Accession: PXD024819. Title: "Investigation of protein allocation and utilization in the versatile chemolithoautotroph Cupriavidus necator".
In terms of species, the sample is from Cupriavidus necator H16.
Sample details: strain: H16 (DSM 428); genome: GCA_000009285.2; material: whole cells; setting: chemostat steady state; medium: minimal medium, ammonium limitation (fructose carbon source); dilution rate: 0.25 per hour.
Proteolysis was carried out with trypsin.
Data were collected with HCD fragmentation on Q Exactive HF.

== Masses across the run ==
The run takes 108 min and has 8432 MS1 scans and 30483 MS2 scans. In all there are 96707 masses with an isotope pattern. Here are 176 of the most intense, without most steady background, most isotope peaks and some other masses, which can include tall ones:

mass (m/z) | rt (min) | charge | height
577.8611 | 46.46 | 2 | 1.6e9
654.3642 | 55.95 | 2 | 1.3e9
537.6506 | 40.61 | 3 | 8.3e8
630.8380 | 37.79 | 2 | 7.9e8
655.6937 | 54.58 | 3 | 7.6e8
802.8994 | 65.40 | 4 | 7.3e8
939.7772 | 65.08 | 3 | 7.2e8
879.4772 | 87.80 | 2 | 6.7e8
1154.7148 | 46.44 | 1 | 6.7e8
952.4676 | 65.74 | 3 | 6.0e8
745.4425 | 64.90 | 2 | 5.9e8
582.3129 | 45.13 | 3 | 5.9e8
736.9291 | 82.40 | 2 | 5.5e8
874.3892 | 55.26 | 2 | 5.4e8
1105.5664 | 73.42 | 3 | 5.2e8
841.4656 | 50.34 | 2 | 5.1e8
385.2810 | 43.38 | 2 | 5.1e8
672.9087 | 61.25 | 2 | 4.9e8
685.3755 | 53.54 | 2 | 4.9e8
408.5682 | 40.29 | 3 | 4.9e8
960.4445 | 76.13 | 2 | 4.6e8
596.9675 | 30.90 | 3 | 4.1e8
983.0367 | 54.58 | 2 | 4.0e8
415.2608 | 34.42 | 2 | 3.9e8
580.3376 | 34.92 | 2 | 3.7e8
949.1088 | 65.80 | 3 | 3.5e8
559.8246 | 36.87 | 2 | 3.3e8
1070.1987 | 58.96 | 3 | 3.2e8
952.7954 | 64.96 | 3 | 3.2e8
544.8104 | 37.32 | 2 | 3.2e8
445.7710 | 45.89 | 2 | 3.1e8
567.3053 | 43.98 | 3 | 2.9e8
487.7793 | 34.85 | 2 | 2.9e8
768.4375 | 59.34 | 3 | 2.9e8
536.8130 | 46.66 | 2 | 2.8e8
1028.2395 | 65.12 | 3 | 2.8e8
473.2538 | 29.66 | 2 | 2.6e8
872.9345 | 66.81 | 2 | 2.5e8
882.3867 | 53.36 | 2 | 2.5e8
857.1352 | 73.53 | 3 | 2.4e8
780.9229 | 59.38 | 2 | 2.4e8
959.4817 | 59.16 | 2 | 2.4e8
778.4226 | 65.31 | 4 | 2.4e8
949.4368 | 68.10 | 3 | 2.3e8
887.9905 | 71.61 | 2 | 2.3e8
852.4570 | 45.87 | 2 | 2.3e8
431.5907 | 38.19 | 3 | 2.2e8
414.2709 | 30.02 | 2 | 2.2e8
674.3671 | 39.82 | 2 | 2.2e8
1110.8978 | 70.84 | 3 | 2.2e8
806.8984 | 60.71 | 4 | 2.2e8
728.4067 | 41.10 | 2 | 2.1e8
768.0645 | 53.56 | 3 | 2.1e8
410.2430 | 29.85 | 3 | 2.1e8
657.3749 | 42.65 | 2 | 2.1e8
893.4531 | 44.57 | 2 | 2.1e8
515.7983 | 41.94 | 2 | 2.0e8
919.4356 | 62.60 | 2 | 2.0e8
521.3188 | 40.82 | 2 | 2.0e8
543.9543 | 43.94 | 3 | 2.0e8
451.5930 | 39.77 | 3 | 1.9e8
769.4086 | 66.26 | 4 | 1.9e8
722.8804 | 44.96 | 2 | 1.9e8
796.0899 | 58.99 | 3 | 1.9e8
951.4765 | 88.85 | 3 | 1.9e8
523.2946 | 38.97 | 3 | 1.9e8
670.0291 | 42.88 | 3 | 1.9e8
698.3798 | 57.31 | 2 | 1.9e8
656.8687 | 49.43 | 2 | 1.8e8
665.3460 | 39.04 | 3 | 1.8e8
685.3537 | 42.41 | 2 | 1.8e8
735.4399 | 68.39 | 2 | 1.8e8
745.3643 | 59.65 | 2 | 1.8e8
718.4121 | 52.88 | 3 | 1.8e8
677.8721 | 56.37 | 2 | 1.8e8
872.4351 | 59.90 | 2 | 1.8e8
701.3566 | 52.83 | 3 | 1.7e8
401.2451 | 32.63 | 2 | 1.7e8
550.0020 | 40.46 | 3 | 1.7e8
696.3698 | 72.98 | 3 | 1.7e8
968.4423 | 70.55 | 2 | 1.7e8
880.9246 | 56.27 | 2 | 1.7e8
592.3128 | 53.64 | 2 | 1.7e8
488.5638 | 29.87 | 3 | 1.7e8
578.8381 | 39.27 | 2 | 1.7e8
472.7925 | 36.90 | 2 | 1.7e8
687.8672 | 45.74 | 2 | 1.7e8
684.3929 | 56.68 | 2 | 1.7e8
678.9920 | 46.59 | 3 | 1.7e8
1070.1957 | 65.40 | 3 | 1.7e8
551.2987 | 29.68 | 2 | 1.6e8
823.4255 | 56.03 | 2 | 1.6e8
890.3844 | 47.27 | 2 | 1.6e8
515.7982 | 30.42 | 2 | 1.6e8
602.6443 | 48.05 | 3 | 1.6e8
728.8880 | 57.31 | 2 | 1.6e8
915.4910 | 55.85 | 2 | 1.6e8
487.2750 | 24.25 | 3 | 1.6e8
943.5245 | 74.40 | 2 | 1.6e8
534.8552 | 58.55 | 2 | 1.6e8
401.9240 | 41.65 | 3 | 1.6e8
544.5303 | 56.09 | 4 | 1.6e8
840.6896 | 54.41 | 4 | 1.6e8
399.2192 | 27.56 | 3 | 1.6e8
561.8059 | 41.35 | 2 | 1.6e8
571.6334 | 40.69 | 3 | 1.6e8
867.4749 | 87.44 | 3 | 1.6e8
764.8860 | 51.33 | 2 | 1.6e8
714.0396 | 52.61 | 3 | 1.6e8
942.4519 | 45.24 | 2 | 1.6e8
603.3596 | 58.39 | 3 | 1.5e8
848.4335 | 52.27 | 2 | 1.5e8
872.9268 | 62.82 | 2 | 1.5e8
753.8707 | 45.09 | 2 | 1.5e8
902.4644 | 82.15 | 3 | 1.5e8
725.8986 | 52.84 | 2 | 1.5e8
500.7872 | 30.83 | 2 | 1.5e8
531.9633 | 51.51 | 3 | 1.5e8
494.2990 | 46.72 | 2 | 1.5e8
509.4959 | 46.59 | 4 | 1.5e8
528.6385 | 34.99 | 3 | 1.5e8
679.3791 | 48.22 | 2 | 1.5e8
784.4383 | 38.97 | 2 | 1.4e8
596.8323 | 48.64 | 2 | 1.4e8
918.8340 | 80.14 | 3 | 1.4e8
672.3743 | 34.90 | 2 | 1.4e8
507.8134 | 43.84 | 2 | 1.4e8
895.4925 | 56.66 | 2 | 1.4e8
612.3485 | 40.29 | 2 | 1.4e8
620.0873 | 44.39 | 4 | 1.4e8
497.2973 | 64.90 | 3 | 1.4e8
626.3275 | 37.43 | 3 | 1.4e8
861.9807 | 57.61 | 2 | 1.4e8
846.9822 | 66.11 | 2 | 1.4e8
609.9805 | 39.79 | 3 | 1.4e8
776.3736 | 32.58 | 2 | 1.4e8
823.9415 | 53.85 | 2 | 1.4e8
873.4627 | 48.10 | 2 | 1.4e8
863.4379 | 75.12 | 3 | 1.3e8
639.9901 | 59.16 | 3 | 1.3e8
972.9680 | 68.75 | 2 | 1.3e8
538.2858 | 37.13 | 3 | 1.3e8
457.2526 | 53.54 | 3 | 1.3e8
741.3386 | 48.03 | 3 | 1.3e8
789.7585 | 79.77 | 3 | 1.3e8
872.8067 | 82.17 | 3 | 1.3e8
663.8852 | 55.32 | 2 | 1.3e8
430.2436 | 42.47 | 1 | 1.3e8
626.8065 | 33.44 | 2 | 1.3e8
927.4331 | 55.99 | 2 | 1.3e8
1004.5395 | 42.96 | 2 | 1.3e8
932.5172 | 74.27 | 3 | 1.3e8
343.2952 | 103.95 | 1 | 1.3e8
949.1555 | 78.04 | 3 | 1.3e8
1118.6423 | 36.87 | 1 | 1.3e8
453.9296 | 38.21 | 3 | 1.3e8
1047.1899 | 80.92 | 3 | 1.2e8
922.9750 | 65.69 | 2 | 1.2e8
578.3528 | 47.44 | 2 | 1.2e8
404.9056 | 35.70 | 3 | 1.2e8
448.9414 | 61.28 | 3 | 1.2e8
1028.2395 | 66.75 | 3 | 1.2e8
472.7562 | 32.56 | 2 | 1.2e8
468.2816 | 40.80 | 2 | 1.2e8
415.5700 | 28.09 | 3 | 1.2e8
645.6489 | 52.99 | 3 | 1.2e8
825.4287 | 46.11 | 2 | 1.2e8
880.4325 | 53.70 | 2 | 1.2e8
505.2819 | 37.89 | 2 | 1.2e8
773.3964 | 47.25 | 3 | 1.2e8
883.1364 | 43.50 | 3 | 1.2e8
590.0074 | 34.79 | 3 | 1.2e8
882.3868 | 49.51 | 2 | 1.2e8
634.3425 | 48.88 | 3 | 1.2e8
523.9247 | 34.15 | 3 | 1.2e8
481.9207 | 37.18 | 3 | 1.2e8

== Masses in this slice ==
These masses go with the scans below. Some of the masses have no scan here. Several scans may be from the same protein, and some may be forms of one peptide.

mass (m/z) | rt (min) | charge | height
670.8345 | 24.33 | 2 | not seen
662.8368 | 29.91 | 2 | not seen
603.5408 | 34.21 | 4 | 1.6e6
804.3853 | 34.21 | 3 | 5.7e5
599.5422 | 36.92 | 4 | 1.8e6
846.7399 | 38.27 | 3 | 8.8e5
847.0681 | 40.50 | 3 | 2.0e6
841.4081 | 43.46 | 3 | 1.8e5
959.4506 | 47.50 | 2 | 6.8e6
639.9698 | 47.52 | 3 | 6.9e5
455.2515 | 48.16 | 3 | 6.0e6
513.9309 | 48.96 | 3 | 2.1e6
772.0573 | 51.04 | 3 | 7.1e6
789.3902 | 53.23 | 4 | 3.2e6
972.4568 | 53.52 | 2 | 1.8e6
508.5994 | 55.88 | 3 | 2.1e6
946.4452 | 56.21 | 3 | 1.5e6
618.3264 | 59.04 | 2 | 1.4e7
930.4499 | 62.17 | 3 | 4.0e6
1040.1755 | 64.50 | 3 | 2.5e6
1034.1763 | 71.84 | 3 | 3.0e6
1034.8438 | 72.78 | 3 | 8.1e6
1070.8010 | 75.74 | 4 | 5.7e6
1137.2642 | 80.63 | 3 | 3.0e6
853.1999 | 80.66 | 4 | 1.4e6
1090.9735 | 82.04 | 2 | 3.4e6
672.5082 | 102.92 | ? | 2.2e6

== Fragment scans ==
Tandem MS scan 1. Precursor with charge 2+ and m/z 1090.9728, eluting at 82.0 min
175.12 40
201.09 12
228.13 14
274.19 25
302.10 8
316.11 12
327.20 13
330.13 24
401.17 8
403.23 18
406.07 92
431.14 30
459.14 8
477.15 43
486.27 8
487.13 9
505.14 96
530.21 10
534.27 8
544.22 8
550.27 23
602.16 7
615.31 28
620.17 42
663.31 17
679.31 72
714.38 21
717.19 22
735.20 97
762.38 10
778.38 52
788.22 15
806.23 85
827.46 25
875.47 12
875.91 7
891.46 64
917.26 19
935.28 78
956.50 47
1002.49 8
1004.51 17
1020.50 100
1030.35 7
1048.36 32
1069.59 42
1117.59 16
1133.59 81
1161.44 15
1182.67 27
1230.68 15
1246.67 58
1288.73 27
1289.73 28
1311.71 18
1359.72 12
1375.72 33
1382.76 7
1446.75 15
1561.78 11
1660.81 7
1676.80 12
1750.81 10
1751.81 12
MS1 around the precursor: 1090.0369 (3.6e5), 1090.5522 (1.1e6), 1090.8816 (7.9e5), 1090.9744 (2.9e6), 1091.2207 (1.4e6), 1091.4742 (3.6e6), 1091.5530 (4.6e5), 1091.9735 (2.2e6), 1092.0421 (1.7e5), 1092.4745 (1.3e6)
Candidate sequences: unassigned

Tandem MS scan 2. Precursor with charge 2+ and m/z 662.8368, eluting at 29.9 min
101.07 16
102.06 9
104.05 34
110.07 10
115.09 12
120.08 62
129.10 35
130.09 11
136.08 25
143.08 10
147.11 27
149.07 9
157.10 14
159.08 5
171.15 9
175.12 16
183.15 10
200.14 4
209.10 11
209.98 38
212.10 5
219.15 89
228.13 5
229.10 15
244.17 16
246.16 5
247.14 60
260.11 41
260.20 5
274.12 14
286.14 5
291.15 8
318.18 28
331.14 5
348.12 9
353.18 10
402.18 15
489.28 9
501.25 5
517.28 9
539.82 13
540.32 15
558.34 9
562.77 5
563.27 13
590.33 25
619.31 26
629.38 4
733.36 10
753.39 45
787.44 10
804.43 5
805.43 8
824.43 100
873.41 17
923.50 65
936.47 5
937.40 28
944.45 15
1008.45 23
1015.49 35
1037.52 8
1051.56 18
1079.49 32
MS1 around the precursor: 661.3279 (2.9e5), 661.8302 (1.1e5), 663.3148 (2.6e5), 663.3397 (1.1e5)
Candidate sequences: {"AAMQVAYTTAAAR": 0.99}
From: Peptidase (H16_A3007, Q0K7D9)
Fragment matches: y1 175.12; y2 246.16; y5 489.28; y6 590.33; y7 753.39; y8 824.43; y9 923.50; y10 1051.56; b2 143.08; b3 274.12; b4 402.18; b5 501.25; y10-H2O²⁺ 517.28; a2 115.09; int(AMQ) 331.14; immonium Q 101.07; immonium M 104.05; immonium Y 136.08
Likely co-fragmented peptide: FVAAGM(ox)NPM(ox)DLK/2 at m/z 663.31, with y1 147.11; b2 247.14; y2 260.20; b3 318.18; y5 619.31; y6 733.36; y9 1008.45; y10 1079.49

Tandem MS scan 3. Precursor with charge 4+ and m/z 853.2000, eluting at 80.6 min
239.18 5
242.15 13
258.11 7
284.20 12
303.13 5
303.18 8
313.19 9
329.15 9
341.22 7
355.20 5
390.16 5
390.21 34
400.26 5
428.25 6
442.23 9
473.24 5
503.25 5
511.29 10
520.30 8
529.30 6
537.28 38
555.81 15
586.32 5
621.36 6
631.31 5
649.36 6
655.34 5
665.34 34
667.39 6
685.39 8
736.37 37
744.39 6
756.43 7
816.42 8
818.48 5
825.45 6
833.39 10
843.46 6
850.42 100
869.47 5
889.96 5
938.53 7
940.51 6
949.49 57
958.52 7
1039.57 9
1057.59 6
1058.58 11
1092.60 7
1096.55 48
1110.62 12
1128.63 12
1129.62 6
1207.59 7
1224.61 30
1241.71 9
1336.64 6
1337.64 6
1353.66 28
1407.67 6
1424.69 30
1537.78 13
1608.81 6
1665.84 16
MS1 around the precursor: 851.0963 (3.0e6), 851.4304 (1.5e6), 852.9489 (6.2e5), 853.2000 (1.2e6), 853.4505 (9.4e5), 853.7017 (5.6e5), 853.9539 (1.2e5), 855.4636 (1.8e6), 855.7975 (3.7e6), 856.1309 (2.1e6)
Candidate sequences: {"GLLGSTGVASLTALSSSQIGALAEQFVNAQFSQR as its M+1 isotope": 0.99}
From: Peptidase (H16_A3007, Q0K7D9)
Fragment matches: y2 303.18; y3 390.21; y4 537.28; y5 665.34; y6 736.37; y7 850.42; y8 949.49; y9 1096.55; y10 1224.61; y11 1353.66; y12 1424.69; y13 1537.78; y14 1608.81; y15 1665.84; y16²⁺ 889.96; b3 284.20; b4 341.22; b5 428.25; b6 529.30; b7 586.32; b8 685.39; b9 756.43; b10 843.46; b12 1057.59; b13 1128.63; b14 1241.71; y7-NH3 833.39; y10-NH3 1207.59; y11-NH3 1336.64; y12-NH3 1407.67; b6-H2O 511.29; b10-H2O 825.45; b11-H2O 938.53; b12-H2O 1039.57; b13-H2O 1110.62; a5 400.26; int(QI) 242.15; int(EQ) 258.11; int(SSQ) 303.13; int(GALA) 313.19; int(AEQ) 329.15; int(SSSQ) 390.16; int(LAEQ) 442.23; y11-NH3 isotope 1337.64

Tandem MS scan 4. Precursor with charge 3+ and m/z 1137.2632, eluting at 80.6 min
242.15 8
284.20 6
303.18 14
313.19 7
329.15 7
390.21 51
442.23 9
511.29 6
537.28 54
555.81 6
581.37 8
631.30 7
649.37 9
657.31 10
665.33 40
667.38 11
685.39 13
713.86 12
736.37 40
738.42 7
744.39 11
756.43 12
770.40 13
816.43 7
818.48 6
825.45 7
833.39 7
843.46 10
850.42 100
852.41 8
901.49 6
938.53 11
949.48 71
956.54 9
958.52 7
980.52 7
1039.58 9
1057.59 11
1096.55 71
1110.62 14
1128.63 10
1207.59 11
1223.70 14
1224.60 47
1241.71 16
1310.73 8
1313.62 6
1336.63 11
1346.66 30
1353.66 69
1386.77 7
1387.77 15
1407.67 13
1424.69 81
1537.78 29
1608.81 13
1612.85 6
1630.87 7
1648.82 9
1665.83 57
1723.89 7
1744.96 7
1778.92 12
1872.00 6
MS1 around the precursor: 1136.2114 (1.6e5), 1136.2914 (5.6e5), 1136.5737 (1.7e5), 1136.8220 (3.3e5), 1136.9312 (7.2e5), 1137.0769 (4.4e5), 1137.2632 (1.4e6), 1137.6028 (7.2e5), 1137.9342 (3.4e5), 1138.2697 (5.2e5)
Candidate sequences: {"GLLGSTGVASLTALSSSQIGALAEQFVNAQFSQR as its M+1 isotope": 0.99}
From: Peptidase (H16_A3007, Q0K7D9)
Fragment matches: y2 303.18; y3 390.21; y4 537.28; y5 665.33; y6 736.37; y7 850.42; y8 949.48; y9 1096.55; y10 1224.60; y11 1353.66; y12 1424.69; y13 1537.78; y14 1608.81; y15 1665.83; y16 1778.92; b3 284.20; b8 685.39; b9 756.43; b10 843.46; b11 956.54; b12 1057.59; b13 1128.63; b14 1241.71; b18 1630.87; b21 1872.00; y7-NH3 833.39; y10-NH3 1207.59; y11-NH3 1336.63; y12-NH3 1407.67; y15-NH3 1648.82; b6-H2O 511.29; b8-H2O 667.38; b9-H2O 738.42; b10-H2O 825.45; b11-H2O 938.53; b12-H2O 1039.58; b13-H2O 1110.62; b14-H2O 1223.70; b15-H2O 1310.73; b18-H2O 1612.85; int(QI) 242.15; int(GALA) 313.19; int(AEQ) 329.15; int(LAEQ) 442.23

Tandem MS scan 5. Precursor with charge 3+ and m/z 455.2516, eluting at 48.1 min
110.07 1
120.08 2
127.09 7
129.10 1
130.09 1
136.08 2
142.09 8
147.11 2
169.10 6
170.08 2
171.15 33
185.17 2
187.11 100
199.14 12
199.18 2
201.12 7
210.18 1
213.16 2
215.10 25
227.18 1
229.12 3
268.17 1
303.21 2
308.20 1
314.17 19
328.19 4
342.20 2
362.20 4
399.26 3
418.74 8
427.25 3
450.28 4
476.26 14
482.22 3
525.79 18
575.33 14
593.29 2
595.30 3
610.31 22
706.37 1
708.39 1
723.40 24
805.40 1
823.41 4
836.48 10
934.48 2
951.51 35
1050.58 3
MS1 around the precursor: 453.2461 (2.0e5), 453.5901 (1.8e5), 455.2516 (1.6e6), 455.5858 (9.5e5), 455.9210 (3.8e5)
Candidate sequences: {"DVVVDIIC(cam)FRK": 0.99}
From: 2-oxoglutarate dehydrogenase E1 component (odhA, Q59106)
Fragment matches: y1 147.11; y2 303.21; y3 450.28; y4 610.31; y5 723.40; y5²⁺ 362.20; y6 836.48; y6²⁺ 418.74; y7 951.51; y7²⁺ 476.26; y8 1050.58; y8²⁺ 525.79; y9²⁺ 575.33; b2 215.10; b3 314.17; y1-H2O 129.10; y1-NH3 130.09; y4-NH3 593.29; y5-NH3 706.37; y7-NH3 934.48; a2 187.11; int(VV-CO) 171.15; int(VV) 199.14; int(II-CO) 199.18; int(DI-CO) 201.12; int(II) 227.18; int(DI) 229.12; int(VDI) 328.19; int(DII) 342.20; int(VVDI) 427.25; immonium F 120.08

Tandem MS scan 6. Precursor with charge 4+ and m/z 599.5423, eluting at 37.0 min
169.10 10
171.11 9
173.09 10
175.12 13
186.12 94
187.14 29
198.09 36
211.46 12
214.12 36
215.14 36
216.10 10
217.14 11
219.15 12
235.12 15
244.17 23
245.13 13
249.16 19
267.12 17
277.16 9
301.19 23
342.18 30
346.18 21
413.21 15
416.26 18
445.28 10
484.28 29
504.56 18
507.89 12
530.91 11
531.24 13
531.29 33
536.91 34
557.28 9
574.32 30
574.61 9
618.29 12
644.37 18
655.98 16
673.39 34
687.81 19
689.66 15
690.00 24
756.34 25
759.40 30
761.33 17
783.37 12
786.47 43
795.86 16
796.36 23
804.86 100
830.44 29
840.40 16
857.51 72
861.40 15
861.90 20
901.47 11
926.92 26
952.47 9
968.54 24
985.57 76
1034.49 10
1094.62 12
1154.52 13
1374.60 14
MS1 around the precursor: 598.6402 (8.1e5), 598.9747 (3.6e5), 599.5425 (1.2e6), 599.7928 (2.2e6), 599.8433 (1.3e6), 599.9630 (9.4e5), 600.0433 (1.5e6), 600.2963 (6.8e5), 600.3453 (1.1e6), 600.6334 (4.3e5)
Candidate sequences: {"ASGLTLMLPHGYEGQGPEHSSAR": 0.99}
From: 2-oxoglutarate dehydrogenase E1 component (odhA, Q59106)
Fragment matches: y1 175.12; y5 557.28; y7 783.37; y8 840.40; y11 1154.52; y13 1374.60; y13²⁺ 687.81; y14²⁺ 756.34; y14³⁺ 504.56; y15²⁺ 804.86; y15³⁺ 536.91; y16²⁺ 861.40; y16³⁺ 574.61; y17²⁺ 926.92; y17³⁺ 618.29; y18³⁺ 655.98; y19³⁺ 689.66; b3 216.10; y15-H2O²⁺ 795.86; y15-NH3²⁺ 796.36; b3-H2O 198.09; int(TLM) 346.18; y19³⁺ isotope 690.00; y16²⁺ isotope 861.90
Likely co-fragmented peptide: NVQALVENLAK/2 at m/z 599.84, with b2 214.12; b3 342.18; b4 413.21; y4 445.28; y5 574.32; y6 673.39; y7 786.47; y8 857.51; y9 985.57

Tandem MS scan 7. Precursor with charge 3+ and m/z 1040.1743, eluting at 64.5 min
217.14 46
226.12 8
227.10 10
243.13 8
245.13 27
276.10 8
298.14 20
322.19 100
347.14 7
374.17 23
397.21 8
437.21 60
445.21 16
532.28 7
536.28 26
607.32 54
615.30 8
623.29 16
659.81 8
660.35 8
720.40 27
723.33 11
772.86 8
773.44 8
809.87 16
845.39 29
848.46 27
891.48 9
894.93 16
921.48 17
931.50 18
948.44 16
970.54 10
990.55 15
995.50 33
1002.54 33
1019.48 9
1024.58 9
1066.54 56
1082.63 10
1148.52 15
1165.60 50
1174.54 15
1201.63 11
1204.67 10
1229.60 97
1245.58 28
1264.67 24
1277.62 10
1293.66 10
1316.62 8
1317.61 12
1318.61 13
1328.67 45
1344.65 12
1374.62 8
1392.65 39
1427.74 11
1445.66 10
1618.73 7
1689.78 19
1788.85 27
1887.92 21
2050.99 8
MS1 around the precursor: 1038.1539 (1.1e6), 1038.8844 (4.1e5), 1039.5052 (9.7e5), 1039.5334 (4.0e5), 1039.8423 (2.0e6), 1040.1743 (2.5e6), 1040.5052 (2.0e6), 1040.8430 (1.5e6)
Candidate sequences: {"MIEAPVLHVN(deam)GDDPEAVVYAM(ox)QLAVDFR as its M+2 isotope": 0.90}
From: 2-oxoglutarate dehydrogenase E1 component (odhA, Q59106)
Fragment matches: y2 322.19; y3 437.21; y4 536.28; y5 607.32; y6 720.40; y7 848.46; y8 995.50; y9 1066.54; y10 1229.60; y10²⁺ 615.30; y11 1328.67; y12 1427.74; b2 245.13; b3 374.17; b4 445.21; b8 891.48; b9 990.55; b12 1277.62; b13 1392.65; b15 1618.73; b15²⁺ 809.87; b16 1689.78; b16²⁺ 845.39; b17 1788.85; b17²⁺ 894.93; b18 1887.92; b19 2050.99; y8-CH4SO 931.50; y9-CH4SO 1002.54; y10-CH4SO 1165.60; y11-CH4SO 1264.67; a2 217.14; int(PE) 227.10; int(IE) 243.13; int(M(ox)Q) 276.10; int(EAP) 298.14; int(AM(ox)Q) 347.14; int(EAPV) 397.21

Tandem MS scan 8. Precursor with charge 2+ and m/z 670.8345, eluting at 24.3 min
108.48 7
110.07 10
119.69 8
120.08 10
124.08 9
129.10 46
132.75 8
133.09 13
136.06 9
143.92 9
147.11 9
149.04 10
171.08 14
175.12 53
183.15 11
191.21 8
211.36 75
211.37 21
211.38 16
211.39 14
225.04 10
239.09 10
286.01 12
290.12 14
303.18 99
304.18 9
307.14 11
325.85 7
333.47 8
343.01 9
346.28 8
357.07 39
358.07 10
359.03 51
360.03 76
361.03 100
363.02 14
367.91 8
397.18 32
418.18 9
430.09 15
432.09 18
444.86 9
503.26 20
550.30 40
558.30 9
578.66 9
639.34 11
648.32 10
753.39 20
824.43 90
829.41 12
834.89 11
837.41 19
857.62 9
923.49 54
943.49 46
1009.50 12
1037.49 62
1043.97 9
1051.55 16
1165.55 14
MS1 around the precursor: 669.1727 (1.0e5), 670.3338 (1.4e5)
Relative to scan 2, this peptide measures about 16.00 Da heavier. Shared peaks include scan 2's y1, y7, y8, y9 and y10. Moved by the same mass: that scan's b3 to 290.12, b4 to 418.18.
Candidate sequences: {"AAM(ox)QVAYTTAAAR": 0.90}
From: Peptidase (H16_A3007, Q0K7D9)
Fragment matches: y1 175.12; y7 753.39; y8 824.43; y9 923.49; y10 1051.55; b3 290.12; b4 418.18

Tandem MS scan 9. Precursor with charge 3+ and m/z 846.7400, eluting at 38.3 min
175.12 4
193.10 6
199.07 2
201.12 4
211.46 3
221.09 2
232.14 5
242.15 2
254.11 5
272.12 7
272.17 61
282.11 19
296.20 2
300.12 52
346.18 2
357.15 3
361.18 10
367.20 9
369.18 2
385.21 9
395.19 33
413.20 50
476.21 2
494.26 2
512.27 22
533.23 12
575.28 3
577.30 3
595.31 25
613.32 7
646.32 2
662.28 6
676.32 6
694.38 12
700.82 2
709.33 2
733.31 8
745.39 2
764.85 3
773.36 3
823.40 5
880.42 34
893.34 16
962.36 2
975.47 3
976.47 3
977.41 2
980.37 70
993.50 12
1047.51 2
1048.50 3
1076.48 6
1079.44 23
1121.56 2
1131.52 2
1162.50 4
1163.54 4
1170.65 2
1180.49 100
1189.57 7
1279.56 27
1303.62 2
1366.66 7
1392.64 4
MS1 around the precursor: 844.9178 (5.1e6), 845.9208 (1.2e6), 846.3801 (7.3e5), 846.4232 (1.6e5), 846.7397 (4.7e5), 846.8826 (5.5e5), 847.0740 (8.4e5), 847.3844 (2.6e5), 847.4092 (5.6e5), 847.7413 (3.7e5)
Candidate sequences: {"GYGTGGSM(ox)HIVINNQIGFTTSDPR": 0.99}
From: 2-oxoglutarate dehydrogenase E1 component (odhA, Q59106)
Fragment matches: y1 175.12; y2 272.17; y5 575.28; y6 676.32; y7 823.40; y8 880.42; y9 993.50; y10 1121.56; b2 221.09; b10 977.41; b11 1076.48; b12 1189.57; b13 1303.62; b14²⁺ 709.33; b15²⁺ 773.36; y9-NH3 976.47; b14-NH3²⁺ 700.82; b15-NH3²⁺ 764.85; a2 193.10; int(SDP-H2O) 282.11; int(SDP) 300.12; int(NNQ) 357.15

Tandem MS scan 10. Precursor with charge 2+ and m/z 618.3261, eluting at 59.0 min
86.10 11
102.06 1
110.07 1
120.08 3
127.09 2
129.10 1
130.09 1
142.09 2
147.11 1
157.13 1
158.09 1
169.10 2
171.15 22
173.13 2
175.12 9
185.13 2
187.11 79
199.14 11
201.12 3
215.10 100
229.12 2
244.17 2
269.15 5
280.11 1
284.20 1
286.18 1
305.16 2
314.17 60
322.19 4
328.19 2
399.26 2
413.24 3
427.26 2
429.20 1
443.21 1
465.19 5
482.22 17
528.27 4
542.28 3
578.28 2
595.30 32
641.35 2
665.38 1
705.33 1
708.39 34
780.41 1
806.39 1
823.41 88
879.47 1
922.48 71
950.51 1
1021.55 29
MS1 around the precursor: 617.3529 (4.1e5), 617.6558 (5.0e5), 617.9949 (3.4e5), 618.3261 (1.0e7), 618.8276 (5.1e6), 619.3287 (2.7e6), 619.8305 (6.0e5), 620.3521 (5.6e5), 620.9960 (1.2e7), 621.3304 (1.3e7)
Against scan 5, this peptide measures about 128.10 Da lighter. Shared peaks include that scan's b2 and b3. Moved by the same mass: that scan's y2 to 175.12 (y1 here), y3 to 322.19 (y2 here), y4 to 482.22 (y3 here), y5 to 595.30 (y4 here), y6 to 708.39 (y5 here).
Candidate sequences: {"DVVVDIIC(cam)FR": 0.99}
From: 2-oxoglutarate dehydrogenase E1 component (odhA, Q59106)
Fragment matches: y1 175.12; y2 322.19; y3 482.22; y4 595.30; y5 708.39; y6 823.41; y7 922.48; y8 1021.55; b2 215.10; b3 314.17; b4 413.24; b5 528.27; b6 641.35; y1-NH3 158.09; y2-NH3 305.16; y3-NH3 465.19; y4-NH3 578.28; y6-NH3 806.39; a2 187.11; a3 286.18; int(VV-CO) 171.15; int(VV) 199.14; int(DI-CO) 201.12; int(DI) 229.12; int(VDI) 328.19; int(VVDI) 427.26; immonium L/I 86.10; immonium F 120.08

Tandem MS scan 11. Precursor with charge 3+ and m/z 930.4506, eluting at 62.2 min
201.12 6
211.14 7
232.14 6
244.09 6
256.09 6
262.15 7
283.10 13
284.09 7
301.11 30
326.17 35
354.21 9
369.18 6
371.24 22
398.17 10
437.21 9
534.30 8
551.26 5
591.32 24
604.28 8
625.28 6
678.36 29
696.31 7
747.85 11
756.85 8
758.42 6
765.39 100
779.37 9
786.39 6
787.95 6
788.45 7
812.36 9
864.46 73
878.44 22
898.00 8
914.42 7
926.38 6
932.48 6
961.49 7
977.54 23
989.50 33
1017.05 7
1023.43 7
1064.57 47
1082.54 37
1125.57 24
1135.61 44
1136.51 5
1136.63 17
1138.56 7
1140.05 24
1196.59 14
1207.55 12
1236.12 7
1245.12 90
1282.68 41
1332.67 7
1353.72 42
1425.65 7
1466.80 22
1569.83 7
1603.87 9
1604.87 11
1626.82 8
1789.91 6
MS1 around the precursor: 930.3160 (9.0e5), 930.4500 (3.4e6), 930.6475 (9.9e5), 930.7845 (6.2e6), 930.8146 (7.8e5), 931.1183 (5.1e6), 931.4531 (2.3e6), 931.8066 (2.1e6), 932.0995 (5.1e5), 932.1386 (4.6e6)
Candidate sequences: {"GDQPLDWGMGEHLAFASLVSSGYPVR": 0.99}
From: 2-oxoglutarate dehydrogenase E1 component (odhA, Q59106)
Fragment matches: y3 371.24; y4 534.30; y5 591.32; y6 678.36; y7 765.39; y8 864.46; y9 977.54; y10 1064.57; y11 1135.61; y12 1282.68; y13 1353.72; y14 1466.80; y15 1603.87; y17 1789.91; y19²⁺ 989.50; y20²⁺ 1082.54; y21²⁺ 1140.05; y22²⁺ 1196.59; y23²⁺ 1245.12; b3 301.11; b4 398.17; b7 812.36; y3-NH3 354.21; y23-H2O²⁺ 1236.12; b3-H2O 283.10; b3-NH3 284.09; int(SL) 201.12; int(PL) 211.14; int(DQ) 244.09; int(PLD) 326.17; y15 isotope 1604.87

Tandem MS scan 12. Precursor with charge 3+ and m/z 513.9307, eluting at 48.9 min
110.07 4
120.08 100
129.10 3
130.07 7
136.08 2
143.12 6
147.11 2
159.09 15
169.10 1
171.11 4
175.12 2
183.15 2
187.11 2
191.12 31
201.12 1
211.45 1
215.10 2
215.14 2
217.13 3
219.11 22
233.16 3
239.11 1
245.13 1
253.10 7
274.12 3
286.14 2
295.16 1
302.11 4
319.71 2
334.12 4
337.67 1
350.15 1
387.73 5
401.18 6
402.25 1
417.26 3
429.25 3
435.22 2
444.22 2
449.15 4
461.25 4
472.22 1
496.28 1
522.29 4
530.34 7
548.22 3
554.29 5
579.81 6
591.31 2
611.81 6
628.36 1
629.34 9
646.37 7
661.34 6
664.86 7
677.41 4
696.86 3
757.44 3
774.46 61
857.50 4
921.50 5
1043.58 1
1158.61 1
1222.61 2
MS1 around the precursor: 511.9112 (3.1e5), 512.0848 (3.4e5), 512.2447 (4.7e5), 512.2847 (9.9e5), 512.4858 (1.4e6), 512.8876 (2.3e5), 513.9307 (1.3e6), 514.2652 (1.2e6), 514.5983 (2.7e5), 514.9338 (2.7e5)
Candidate sequences: {"FAVDWM(ox)PFLNRK": 0.99}
From: 2-oxoglutarate dehydrogenase E1 component (odhA, Q59106)
Fragment matches: y1 147.11; y3 417.26; y4 530.34; y5 677.41; y6 774.46; y6²⁺ 387.73; y7 921.50; y7²⁺ 461.25; y8²⁺ 554.29; y9 1222.61; y9²⁺ 611.81; y10²⁺ 661.34; y11²⁺ 696.86; b2 219.11; y1-H2O 129.10; y6-NH3 757.44; y7-CH4SO 857.50; y7-CH4SO²⁺ 429.25; y8-CH4SO 1043.58; y8-CH4SO²⁺ 522.29; y9-CH4SO 1158.61; y9-CH4SO²⁺ 579.81; y10-CH4SO²⁺ 629.34; y11-CH4SO²⁺ 664.86; a2 191.12; int(AV-CO) 143.12; int(AV) 171.11; int(VD-CO) 187.11; int(VD) 215.10; int(PF-CO) 217.13; int(PF) 245.13; int(DW-CO) 274.12; int(AVD) 286.14; int(DW) 302.11; int(WM(ox)) 334.12; int(VDW) 401.18; int(DWM(ox)) 449.15; int(AVDW) 472.22; int(VDWM(ox)) 548.22; int(PFLNR) 628.36; immonium F 120.08; immonium W 159.09

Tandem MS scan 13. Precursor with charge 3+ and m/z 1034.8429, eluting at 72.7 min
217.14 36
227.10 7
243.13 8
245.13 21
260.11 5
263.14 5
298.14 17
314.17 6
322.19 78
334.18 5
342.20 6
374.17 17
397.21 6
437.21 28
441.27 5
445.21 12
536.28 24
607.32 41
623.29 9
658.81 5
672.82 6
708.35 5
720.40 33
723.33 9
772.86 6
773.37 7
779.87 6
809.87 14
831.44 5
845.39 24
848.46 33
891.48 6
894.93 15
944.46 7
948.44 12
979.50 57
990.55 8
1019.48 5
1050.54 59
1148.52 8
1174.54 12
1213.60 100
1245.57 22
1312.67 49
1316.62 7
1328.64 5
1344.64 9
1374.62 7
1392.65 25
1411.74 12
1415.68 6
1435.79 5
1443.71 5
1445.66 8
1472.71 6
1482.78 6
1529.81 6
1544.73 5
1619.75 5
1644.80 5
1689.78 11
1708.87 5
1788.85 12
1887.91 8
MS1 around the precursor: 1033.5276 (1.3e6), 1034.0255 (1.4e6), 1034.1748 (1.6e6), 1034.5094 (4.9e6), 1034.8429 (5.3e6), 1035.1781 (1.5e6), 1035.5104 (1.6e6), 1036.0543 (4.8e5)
Candidate sequences: {"MIEAPVLHVN(deam)GDDPEAVVYAMQLAVDFR as its M+2 isotope": 0.90}
From: 2-oxoglutarate dehydrogenase E1 component (odhA, Q59106)
Fragment matches: y2 322.19; y3 437.21; y4 536.28; y5 607.32; y6 720.40; y7 848.46; y8 979.50; y9 1050.54; y10 1213.60; y11 1312.67; y12 1411.74; y13 1482.78; y15 1708.87; b2 245.13; b3 374.17; b4 445.21; b8 891.48; b9 990.55; b13 1392.65; b15²⁺ 809.87; b16 1689.78; b16²⁺ 845.39; b17 1788.85; b17²⁺ 894.93; b18 1887.91; b18²⁺ 944.46; y7-NH3 831.44; b13-H2O 1374.62; a2 217.14; int(PE) 227.10; int(IE) 243.13; int(MQ) 260.11; int(VY) 263.14; int(EAP) 298.14; int(IEA) 314.17; int(VYA) 334.18; int(EAPV) 397.21

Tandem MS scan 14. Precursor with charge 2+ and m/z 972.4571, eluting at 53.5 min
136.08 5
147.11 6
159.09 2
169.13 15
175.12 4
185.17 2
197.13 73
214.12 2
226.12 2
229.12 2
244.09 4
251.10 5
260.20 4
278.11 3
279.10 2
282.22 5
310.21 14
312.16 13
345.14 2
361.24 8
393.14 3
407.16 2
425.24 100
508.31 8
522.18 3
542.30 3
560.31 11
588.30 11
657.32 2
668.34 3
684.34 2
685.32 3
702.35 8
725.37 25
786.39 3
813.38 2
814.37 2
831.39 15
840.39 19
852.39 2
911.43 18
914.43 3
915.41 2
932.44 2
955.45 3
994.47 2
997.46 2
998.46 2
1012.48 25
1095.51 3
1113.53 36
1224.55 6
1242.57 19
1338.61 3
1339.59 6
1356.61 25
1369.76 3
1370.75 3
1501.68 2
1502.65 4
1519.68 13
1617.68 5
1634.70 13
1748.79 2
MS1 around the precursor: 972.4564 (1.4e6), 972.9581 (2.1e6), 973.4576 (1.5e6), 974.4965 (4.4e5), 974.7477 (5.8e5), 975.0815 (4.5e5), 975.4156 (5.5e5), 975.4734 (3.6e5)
Candidate sequences: {"(+26)-LGIDYNETTADGC(cam)FTLK": 0.85}
From: NADH dehydrogenase chain E (nuoE, Q0KCS6)
Fragment matches: y1 147.11; y2 260.20; y3 361.24; y4 508.31; y5 668.34; y6 725.37; y7 840.39; y8 911.43; y9 1012.48; y10 1113.53; y11 1242.57; y12 1356.61; y13 1519.68; y14 1634.70; b2 197.13; b3 310.21; b4 425.24; b5 588.30; b6 702.35; b7 831.39; b8 932.44; y9-H2O 994.47; y10-H2O 1095.51; y11-H2O 1224.55; y12-H2O 1338.61; y12-NH3 1339.59; y13-NH3 1502.65; y14-NH3 1617.68; b6-H2O 684.34; b6-NH3 685.32; b7-H2O 813.38; b7-NH3 814.37; b8-H2O 914.43; b8-NH3 915.41; a2 169.13; a3 282.22; a5 560.31; int(ID) 229.12; int(NE) 244.09; int(DY-CO) 251.10; int(YN) 278.11; int(DY) 279.10; int(NET) 345.14; int(DYN) 393.14; int(YNE) 407.16; int(DYNE) 522.18; immonium Y 136.08

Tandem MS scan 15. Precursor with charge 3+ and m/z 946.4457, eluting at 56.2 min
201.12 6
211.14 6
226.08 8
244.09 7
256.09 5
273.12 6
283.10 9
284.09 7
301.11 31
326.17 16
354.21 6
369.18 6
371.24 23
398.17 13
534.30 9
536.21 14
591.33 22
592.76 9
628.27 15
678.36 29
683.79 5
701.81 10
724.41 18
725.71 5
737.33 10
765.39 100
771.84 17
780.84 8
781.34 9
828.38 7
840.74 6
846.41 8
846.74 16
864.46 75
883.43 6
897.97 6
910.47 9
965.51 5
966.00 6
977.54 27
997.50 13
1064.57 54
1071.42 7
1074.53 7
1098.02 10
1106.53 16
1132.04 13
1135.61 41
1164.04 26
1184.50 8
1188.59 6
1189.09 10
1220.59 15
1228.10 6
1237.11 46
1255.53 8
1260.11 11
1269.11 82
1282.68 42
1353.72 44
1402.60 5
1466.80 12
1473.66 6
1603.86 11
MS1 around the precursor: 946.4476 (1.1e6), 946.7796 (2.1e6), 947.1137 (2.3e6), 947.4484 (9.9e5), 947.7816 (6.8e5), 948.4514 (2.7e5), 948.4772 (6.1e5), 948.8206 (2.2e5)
Against scan 11, the neutral mass is about 47.99 Da heavier. Recurring here: that scan's y8, y9, y10, y11, y12, y13, y14 and y15. Shifted by that mass, divided by the ion's charge: that scan's y20²⁺ to 1106.53, y21²⁺ to 1164.04, y22²⁺ to 1220.59, y23²⁺ to 1269.11.
Candidate sequences: {"GDQPLDW(diox)GM(ox)GEHLAFASLVSSGYPVR": 0.90}
From: 2-oxoglutarate dehydrogenase E1 component (odhA, Q59106)
Fragment matches: y3 371.24; y4 534.30; y5 591.33; y6 678.36; y7 765.39; y8 864.46; y9 977.54; y10 1064.57; y11 1135.61; y12 1282.68; y13 1353.72; y14 1466.80; y15 1603.86; y19²⁺ 997.50; y20²⁺ 1106.53; y21²⁺ 1164.04; y22²⁺ 1220.59; y23²⁺ 1269.11; y23³⁺ 846.41; b3 301.11; b4 398.17; y3-NH3 354.21; y20-CH4SO²⁺ 1074.53; y20-NH3²⁺ 1098.02; y21-CH4SO²⁺ 1132.04; y22-CH4SO²⁺ 1188.59; y23-CH4SO²⁺ 1237.11; y23-H2O²⁺ 1260.11; b3-H2O 283.10; b3-NH3 284.09; a3 273.12; int(SL) 201.12; int(PL) 211.14; int(DQ) 244.09; int(PLD) 326.17; y23³⁺ isotope 846.74; y22-CH4SO²⁺ isotope 1189.09

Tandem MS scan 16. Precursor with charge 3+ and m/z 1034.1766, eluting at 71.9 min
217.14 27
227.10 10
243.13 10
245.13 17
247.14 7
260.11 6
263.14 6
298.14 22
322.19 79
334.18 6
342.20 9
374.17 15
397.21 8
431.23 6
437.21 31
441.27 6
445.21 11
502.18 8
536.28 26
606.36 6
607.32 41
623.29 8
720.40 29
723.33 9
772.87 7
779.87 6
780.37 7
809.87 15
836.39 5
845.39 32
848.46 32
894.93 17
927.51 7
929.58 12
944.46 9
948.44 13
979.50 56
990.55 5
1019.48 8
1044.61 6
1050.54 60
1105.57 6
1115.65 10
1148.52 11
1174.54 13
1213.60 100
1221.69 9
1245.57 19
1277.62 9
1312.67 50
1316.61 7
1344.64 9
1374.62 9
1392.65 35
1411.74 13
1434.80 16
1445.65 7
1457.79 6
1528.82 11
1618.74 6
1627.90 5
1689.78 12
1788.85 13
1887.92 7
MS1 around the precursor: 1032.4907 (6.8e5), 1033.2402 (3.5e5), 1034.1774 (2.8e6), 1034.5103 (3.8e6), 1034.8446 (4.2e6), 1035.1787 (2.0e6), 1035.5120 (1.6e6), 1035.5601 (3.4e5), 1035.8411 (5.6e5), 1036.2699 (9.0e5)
Candidate sequences: {"MIEAPVLHVN(deam)GDDPEAVVYAMQLAVDFR": 0.98}
From: 2-oxoglutarate dehydrogenase E1 component (odhA, Q59106)
Fragment matches: y2 322.19; y3 437.21; y4 536.28; y5 607.32; y6 720.40; y7 848.46; y8 979.50; y9 1050.54; y10 1213.60; y11 1312.67; y12 1411.74; b2 245.13; b3 374.17; b4 445.21; b9 990.55; b10 1105.57; b12 1277.62; b13 1392.65; b15 1618.74; b15²⁺ 809.87; b16 1689.78; b16²⁺ 845.39; b17 1788.85; b17²⁺ 894.93; b18 1887.92; b18²⁺ 944.46; b13-H2O 1374.62; b16-H2O²⁺ 836.39; a2 217.14; int(PE) 227.10; int(IE) 243.13; int(MQ) 260.11; int(VY) 263.14; int(EAP) 298.14; int(VYA) 334.18; int(EAPV) 397.21

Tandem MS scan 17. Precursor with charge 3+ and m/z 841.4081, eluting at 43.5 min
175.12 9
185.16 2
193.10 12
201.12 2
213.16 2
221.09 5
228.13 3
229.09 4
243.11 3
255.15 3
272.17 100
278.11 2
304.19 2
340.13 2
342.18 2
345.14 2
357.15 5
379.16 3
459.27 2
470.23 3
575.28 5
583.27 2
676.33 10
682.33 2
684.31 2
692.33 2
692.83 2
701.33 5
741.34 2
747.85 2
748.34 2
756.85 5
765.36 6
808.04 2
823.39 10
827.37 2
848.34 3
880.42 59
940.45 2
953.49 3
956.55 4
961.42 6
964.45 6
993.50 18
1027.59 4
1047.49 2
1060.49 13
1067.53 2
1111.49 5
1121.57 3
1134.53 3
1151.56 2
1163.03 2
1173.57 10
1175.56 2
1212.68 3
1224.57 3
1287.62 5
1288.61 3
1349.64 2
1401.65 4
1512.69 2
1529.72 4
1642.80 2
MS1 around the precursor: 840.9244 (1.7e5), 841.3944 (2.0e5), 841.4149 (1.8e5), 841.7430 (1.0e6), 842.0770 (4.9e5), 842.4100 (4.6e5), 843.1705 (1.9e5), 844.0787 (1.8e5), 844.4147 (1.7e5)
Relative to scan 9, the neutral mass is about 16.00 Da lighter. Shared peaks include that scan's y1, y2, y5, y6, y7, y8, y9 and y10. Shifted by that mass, divided by the ion's charge: scan 9's b10 to 961.42, b11 to 1060.49, b12 to 1173.57, b13 to 1287.62, b14²⁺ to 701.33.
Candidate sequences: {"GYGTGGSMHIVINNQIGFTTSDPR": 0.99}
From: 2-oxoglutarate dehydrogenase E1 component (odhA, Q59106)
Fragment matches: y1 175.12; y2 272.17; y5 575.28; y6 676.33; y7 823.39; y8 880.42; y9 993.50; y10 1121.57; y12 1349.64; y22²⁺ 1151.56; b2 221.09; b3 278.11; b4 379.16; b9 848.34; b10 961.42; b11 1060.49; b12 1173.57; b13 1287.62; b14 1401.65; b14²⁺ 701.33; b15 1529.72; b15²⁺ 765.36; b16 1642.80; y2-NH3 255.15; b14-H2O²⁺ 692.33; b15-NH3 1512.69; b15-NH3²⁺ 756.85; a2 193.10; int(IV-CO) 185.16; int(IV) 213.16; int(IN) 228.13; int(NN) 229.09; int(NQ) 243.11; int(INN) 342.18; int(NNQ) 357.15; int(INNQ) 470.23; b14-H2O²⁺ isotope 692.83

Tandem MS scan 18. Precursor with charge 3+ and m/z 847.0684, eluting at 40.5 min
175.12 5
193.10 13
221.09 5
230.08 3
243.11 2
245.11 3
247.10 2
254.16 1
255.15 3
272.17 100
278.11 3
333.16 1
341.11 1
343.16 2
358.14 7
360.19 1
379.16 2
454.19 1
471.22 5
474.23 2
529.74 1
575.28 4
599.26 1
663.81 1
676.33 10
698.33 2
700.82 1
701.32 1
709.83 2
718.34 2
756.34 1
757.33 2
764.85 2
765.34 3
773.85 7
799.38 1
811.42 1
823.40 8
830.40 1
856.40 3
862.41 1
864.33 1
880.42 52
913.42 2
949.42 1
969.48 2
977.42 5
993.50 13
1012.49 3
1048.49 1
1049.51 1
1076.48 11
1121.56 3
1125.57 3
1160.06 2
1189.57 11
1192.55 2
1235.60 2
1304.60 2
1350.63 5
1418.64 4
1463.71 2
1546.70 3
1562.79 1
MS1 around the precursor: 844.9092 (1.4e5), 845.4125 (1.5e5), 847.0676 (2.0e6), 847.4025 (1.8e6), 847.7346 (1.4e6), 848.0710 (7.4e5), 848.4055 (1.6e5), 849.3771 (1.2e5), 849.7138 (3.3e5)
Against scan 9, this peptide measures about 0.99 Da heavier. Shared peaks include that scan's y1, y2, y5, y6, y7, y8, y9 and y10. Shifted by that mass, divided by the ion's charge: scan 9's b13 to 1304.60, b14²⁺ to 709.83, b15²⁺ to 773.85.
Candidate sequences: {"GYGTGGSM(ox)HIVIN(deam)NQIGFTTSDPR": 0.98}
From: 2-oxoglutarate dehydrogenase E1 component (odhA, Q59106)
Fragment matches: y1 175.12; y2 272.17; y4 474.23; y5 575.28; y6 676.33; y7 823.40; y8 880.42; y9 993.50; y10 1121.56; y11 1235.60; y12 1350.63; y13 1463.71; y14 1562.79; y22²⁺ 1160.06; b2 221.09; b3 278.11; b4 379.16; b9 864.33; b10 977.42; b11 1076.48; b12 1189.57; b13 1304.60; b14 1418.64; b14²⁺ 709.83; b15 1546.70; b15²⁺ 773.85; b16²⁺ 830.40; y2-H2O 254.16; y2-NH3 255.15; y8-H2O 862.41; b10-CH4SO 913.42; b11-CH4SO 1012.49; b11-H2O²⁺ 529.74; b12-CH4SO 1125.57; b14-H2O²⁺ 700.82; b14-NH3²⁺ 701.32; b15-H2O²⁺ 764.85; b15-NH3²⁺ 765.34; a2 193.10; a10 949.42; a11 1048.49; int(N(deam)N) 230.08; int(NQ) 243.11; int(IN(deam)N) 343.16; int(N(deam)NQ) 358.14; int(IN(deam)NQ) 471.22

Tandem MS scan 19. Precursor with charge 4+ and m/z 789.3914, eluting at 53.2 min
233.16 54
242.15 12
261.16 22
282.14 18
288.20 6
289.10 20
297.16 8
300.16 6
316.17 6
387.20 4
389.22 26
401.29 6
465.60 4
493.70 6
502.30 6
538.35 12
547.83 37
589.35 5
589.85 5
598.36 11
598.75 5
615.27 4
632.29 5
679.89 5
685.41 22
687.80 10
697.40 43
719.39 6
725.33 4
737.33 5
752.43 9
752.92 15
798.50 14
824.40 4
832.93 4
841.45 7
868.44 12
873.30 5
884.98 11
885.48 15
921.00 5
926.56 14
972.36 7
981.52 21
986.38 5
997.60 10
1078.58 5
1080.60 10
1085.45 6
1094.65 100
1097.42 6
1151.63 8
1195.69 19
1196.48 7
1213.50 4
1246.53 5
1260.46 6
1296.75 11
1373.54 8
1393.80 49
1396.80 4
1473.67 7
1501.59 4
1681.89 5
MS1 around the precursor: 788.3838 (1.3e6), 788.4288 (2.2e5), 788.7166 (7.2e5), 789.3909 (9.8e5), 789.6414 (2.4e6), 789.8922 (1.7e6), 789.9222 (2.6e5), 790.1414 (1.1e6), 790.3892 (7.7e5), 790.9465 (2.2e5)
Candidate sequences: {"FLQLC(cam)ADHNM(ox)QVC(cam)QPTTPAQIFHLLR": 0.99}
From: 2-oxoglutarate dehydrogenase E1 component (odhA, Q59106)
Fragment matches: y2 288.20; y3 401.29; y4 538.35; y5 685.41; y6 798.50; y7 926.56; y8 997.60; y9 1094.65; y9²⁺ 547.83; y10 1195.69; y10²⁺ 598.36; y11 1296.75; y12 1393.80; y12²⁺ 697.40; y14 1681.89; y14²⁺ 841.45; b2 261.16; b3 389.22; b4 502.30; b10 1246.53; b11²⁺ 687.80; b12 1473.67; b12²⁺ 737.33; y10-H2O²⁺ 589.35; y13-H2O²⁺ 752.43; y13-NH3²⁺ 752.92; y14-NH3²⁺ 832.93; a2 233.16; int(LQ) 242.15; int(PTT-H2O) 282.14; int(C(cam)Q) 289.10; int(PAQ) 297.16; int(PTT) 300.16; y10-H2O²⁺ isotope 589.85

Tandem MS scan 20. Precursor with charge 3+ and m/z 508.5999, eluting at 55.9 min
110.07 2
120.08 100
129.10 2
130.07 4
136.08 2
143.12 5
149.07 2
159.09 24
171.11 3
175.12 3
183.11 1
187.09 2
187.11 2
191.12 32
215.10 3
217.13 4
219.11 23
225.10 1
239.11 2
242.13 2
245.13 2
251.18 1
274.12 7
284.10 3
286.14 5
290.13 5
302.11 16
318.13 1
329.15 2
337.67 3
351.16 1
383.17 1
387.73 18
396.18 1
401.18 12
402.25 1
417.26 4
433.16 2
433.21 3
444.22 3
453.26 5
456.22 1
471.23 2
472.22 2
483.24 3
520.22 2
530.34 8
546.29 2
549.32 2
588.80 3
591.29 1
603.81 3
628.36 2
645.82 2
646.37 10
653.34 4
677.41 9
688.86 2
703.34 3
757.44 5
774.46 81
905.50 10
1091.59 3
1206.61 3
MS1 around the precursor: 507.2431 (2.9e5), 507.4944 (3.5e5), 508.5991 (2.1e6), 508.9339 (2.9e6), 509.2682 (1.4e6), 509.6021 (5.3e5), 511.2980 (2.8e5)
Compared with scan 12, the neutral mass is about 15.99 Da lighter. Recurring here: scan 12's b2, y3, y4, y5, y6 and y6²⁺. Moved by the same mass, divided by the ion's charge: that scan's y7 to 905.50, y7²⁺ to 453.26, y8²⁺ to 546.29, y9 to 1206.61, y9²⁺ to 603.81.
Candidate sequences: {"FAVDWMPFLNRK": 0.99}
From: 2-oxoglutarate dehydrogenase E1 component (odhA, Q59106)
Fragment matches: y3 417.26; y4 530.34; y5 677.41; y6 774.46; y6²⁺ 387.73; y7 905.50; y7²⁺ 453.26; y8 1091.59; y8²⁺ 546.29; y9 1206.61; y9²⁺ 603.81; y10²⁺ 653.34; y11²⁺ 688.86; b2 219.11; b4 433.21; y1-H2O 129.10; y6-NH3 757.44; a2 191.12; int(AV-CO) 143.12; int(AV) 171.11; int(VD-CO) 187.11; int(VD) 215.10; int(PF-CO) 217.13; int(PF) 245.13; int(DW-CO) 274.12; int(AVD) 286.14; int(WM-CO) 290.13; int(DW) 302.11; int(WM) 318.13; int(VDW) 401.18; int(DWM) 433.16; int(AVDW) 472.22; int(PFLNR) 628.36; immonium F 120.08; immonium W 159.09

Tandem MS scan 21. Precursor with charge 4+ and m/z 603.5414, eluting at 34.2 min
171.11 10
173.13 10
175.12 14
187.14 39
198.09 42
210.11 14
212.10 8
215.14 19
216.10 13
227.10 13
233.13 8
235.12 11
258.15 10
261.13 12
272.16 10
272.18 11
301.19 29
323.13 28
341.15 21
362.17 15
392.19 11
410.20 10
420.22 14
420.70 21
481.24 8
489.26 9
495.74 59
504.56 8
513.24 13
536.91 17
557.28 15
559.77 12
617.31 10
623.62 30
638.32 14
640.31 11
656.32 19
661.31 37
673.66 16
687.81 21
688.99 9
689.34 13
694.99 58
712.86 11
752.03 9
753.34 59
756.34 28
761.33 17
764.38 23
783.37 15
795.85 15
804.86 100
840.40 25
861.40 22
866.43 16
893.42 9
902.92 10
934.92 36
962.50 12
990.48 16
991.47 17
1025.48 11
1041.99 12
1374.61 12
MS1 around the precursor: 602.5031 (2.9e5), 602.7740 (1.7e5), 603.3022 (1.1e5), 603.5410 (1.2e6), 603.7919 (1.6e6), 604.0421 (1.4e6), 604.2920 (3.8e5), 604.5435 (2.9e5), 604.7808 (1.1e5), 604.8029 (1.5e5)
Relative to scan 6, this peptide measures about 16.00 Da heavier. The peaks in common include scan 6's y8, y13, y13²⁺, y14²⁺, y14³⁺, y15²⁺, y15³⁺ and y16²⁺. Moved by the same mass, divided by the ion's charge: that scan's y17²⁺ to 934.92, y17³⁺ to 623.62, y18³⁺ to 661.31, y19³⁺ to 694.99.
Candidate sequences: {"ASGLTLM(ox)LPHGYEGQGPEHSSAR": 0.99}
From: 2-oxoglutarate dehydrogenase E1 component (odhA, Q59106)
Fragment matches: y1 175.12; y4 420.22; y5 557.28; y7 783.37; y7²⁺ 392.19; y8 840.40; y8²⁺ 420.70; y10 1025.48; y10²⁺ 513.24; y13 1374.61; y13²⁺ 687.81; y14²⁺ 756.34; y14³⁺ 504.56; y15²⁺ 804.86; y15³⁺ 536.91; y16²⁺ 861.40; y17²⁺ 934.92; y17³⁺ 623.62; y18²⁺ 991.47; y18³⁺ 661.31; y19²⁺ 1041.99; y19³⁺ 694.99; b3 216.10; y15-H2O²⁺ 795.85; y17-CH4SO²⁺ 902.92; b3-H2O 198.09; int(GL) 171.11; int(LT-CO) 187.14; int(LT) 215.14; int(PE) 227.10; int(LM(ox)-CO) 233.13; int(PH) 235.12; int(SGL) 258.15; int(LM(ox)) 261.13; int(TLM(ox)) 362.17

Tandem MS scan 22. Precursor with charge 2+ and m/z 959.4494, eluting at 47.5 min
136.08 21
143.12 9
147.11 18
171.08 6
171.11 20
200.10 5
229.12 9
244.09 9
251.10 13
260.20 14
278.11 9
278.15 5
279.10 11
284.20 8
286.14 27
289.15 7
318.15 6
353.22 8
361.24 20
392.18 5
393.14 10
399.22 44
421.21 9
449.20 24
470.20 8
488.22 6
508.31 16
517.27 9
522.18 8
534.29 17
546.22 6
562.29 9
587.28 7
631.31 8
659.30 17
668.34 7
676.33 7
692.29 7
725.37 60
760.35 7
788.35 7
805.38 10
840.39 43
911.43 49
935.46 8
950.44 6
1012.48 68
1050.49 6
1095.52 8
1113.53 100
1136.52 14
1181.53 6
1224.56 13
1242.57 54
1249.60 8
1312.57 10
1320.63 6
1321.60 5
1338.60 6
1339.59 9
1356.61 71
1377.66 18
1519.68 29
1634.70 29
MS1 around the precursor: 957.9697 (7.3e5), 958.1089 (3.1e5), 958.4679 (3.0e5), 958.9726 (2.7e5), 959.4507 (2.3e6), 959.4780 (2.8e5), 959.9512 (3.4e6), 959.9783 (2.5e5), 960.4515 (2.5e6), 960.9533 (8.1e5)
Compared with scan 14, this peptide measures about 26.02 Da lighter. Recurring here: scan 14's y7, y8, y9, y10, y11, y12, y13 and y14. Shifted by that mass: scan 14's b2 to 171.11, b3 to 284.20, b4 to 399.22, b5 to 562.29, b6 to 676.33.
Candidate sequences: {"LGIDYNETTADGC(cam)FTLK": 0.99}
From: NADH dehydrogenase chain E (nuoE, Q0KCS6)
Fragment matches: y1 147.11; y2 260.20; y3 361.24; y4 508.31; y5 668.34; y6 725.37; y7 840.39; y8 911.43; y9 1012.48; y10 1113.53; y11 1242.57; y12 1356.61; y13 1519.68; y14 1634.70; b2 171.11; b3 284.20; b4 399.22; b5 562.29; b6 676.33; b7 805.38; y10-H2O 1095.52; y11-H2O 1224.56; y12-H2O 1338.60; y12-NH3 1339.59; b6-NH3 659.30; b7-NH3 788.35; a2 143.12; a5 534.29; precursor-H2O²⁺ 950.44; int(ID) 229.12; int(NE) 244.09; int(DY-CO) 251.10; int(YN) 278.11; int(DY) 279.10; int(GID) 286.14; int(IDY) 392.18; int(DYN) 393.14; int(GIDY) 449.20; int(DYNE) 522.18; immonium Y 136.08

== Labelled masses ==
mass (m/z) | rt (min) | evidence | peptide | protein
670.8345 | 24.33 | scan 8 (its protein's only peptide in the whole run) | AAM(ox)QVAYTTAAAR | Peptidase (Q0K7D9) (rests on one peptide)
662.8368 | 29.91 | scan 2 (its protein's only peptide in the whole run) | AAMQVAYTTAAAR | Peptidase (Q0K7D9) (rests on one peptide)
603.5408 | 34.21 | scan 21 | ASGLTLM(ox)LPHGYEGQGPEHSSAR | odhA
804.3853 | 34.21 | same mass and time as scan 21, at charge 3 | ASGLTLM(ox)LPHGYEGQGPEHSSAR | odhA
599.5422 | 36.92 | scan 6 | ASGLTLMLPHGYEGQGPEHSSAR | odhA
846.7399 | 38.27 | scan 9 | GYGTGGSM(ox)HIVINNQIGFTTSDPR | odhA
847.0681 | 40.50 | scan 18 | GYGTGGSM(ox)HIVIN(deam)NQIGFTTSDPR | odhA
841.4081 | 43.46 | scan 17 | GYGTGGSMHIVINNQIGFTTSDPR | odhA
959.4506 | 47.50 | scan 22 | LGIDYNETTADGC(cam)FTLK | nuoE
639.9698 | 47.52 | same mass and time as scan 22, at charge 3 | LGIDYNETTADGC(cam)FTLK | nuoE
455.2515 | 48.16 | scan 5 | DVVVDIIC(cam)FRK | odhA
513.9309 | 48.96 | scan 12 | FAVDWM(ox)PFLNRK | odhA
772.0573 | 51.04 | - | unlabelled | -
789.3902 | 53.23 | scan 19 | FLQLC(cam)ADHNM(ox)QVC(cam)QPTTPAQIFHLLR | odhA
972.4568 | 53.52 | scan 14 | (+26)-LGIDYNETTADGC(cam)FTLK | nuoE
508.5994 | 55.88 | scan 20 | FAVDWMPFLNRK | odhA
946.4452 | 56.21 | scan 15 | GDQPLDW(diox)GM(ox)GEHLAFASLVSSGYPVR | odhA
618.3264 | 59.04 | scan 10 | DVVVDIIC(cam)FR | odhA
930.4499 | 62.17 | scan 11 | GDQPLDWGMGEHLAFASLVSSGYPVR | odhA
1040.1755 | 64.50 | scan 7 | MIEAPVLHVN(deam)GDDPEAVVYAM(ox)QLAVDFR as its M+2 isotope | odhA
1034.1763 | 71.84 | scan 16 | MIEAPVLHVN(deam)GDDPEAVVYAMQLAVDFR | odhA
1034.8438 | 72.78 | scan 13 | MIEAPVLHVN(deam)GDDPEAVVYAMQLAVDFR as its M+2 isotope | odhA
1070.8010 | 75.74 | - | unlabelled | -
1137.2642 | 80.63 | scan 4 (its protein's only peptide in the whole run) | GLLGSTGVASLTALSSSQIGALAEQFVNAQFSQR as its M+1 isotope | Peptidase (Q0K7D9) (rests on one peptide)
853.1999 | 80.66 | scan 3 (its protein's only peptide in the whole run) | GLLGSTGVASLTALSSSQIGALAEQFVNAQFSQR as its M+1 isotope | Peptidase (Q0K7D9) (rests on one peptide)
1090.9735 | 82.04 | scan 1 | unlabelled | -
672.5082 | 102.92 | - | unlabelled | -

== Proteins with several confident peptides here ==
- Scans 2, 3, 4 and 8: 2 peptides of Peptidase (H16_A3007, Q0K7D9). These scans cover residues 139-185 of its 247 residues.
- Scans 5, 6, 7, 9, 10, 11, 12, 13, 15, 16, 17, 18, 19, 20 and 21: 8 peptides of 2-oxoglutarate dehydrogenase E1 component (odhA, Q59106). These scans cover residues 381-404, 418-445, 451-461, 535-546, 593-618, 721-743 and 747-772 of its 950 residues.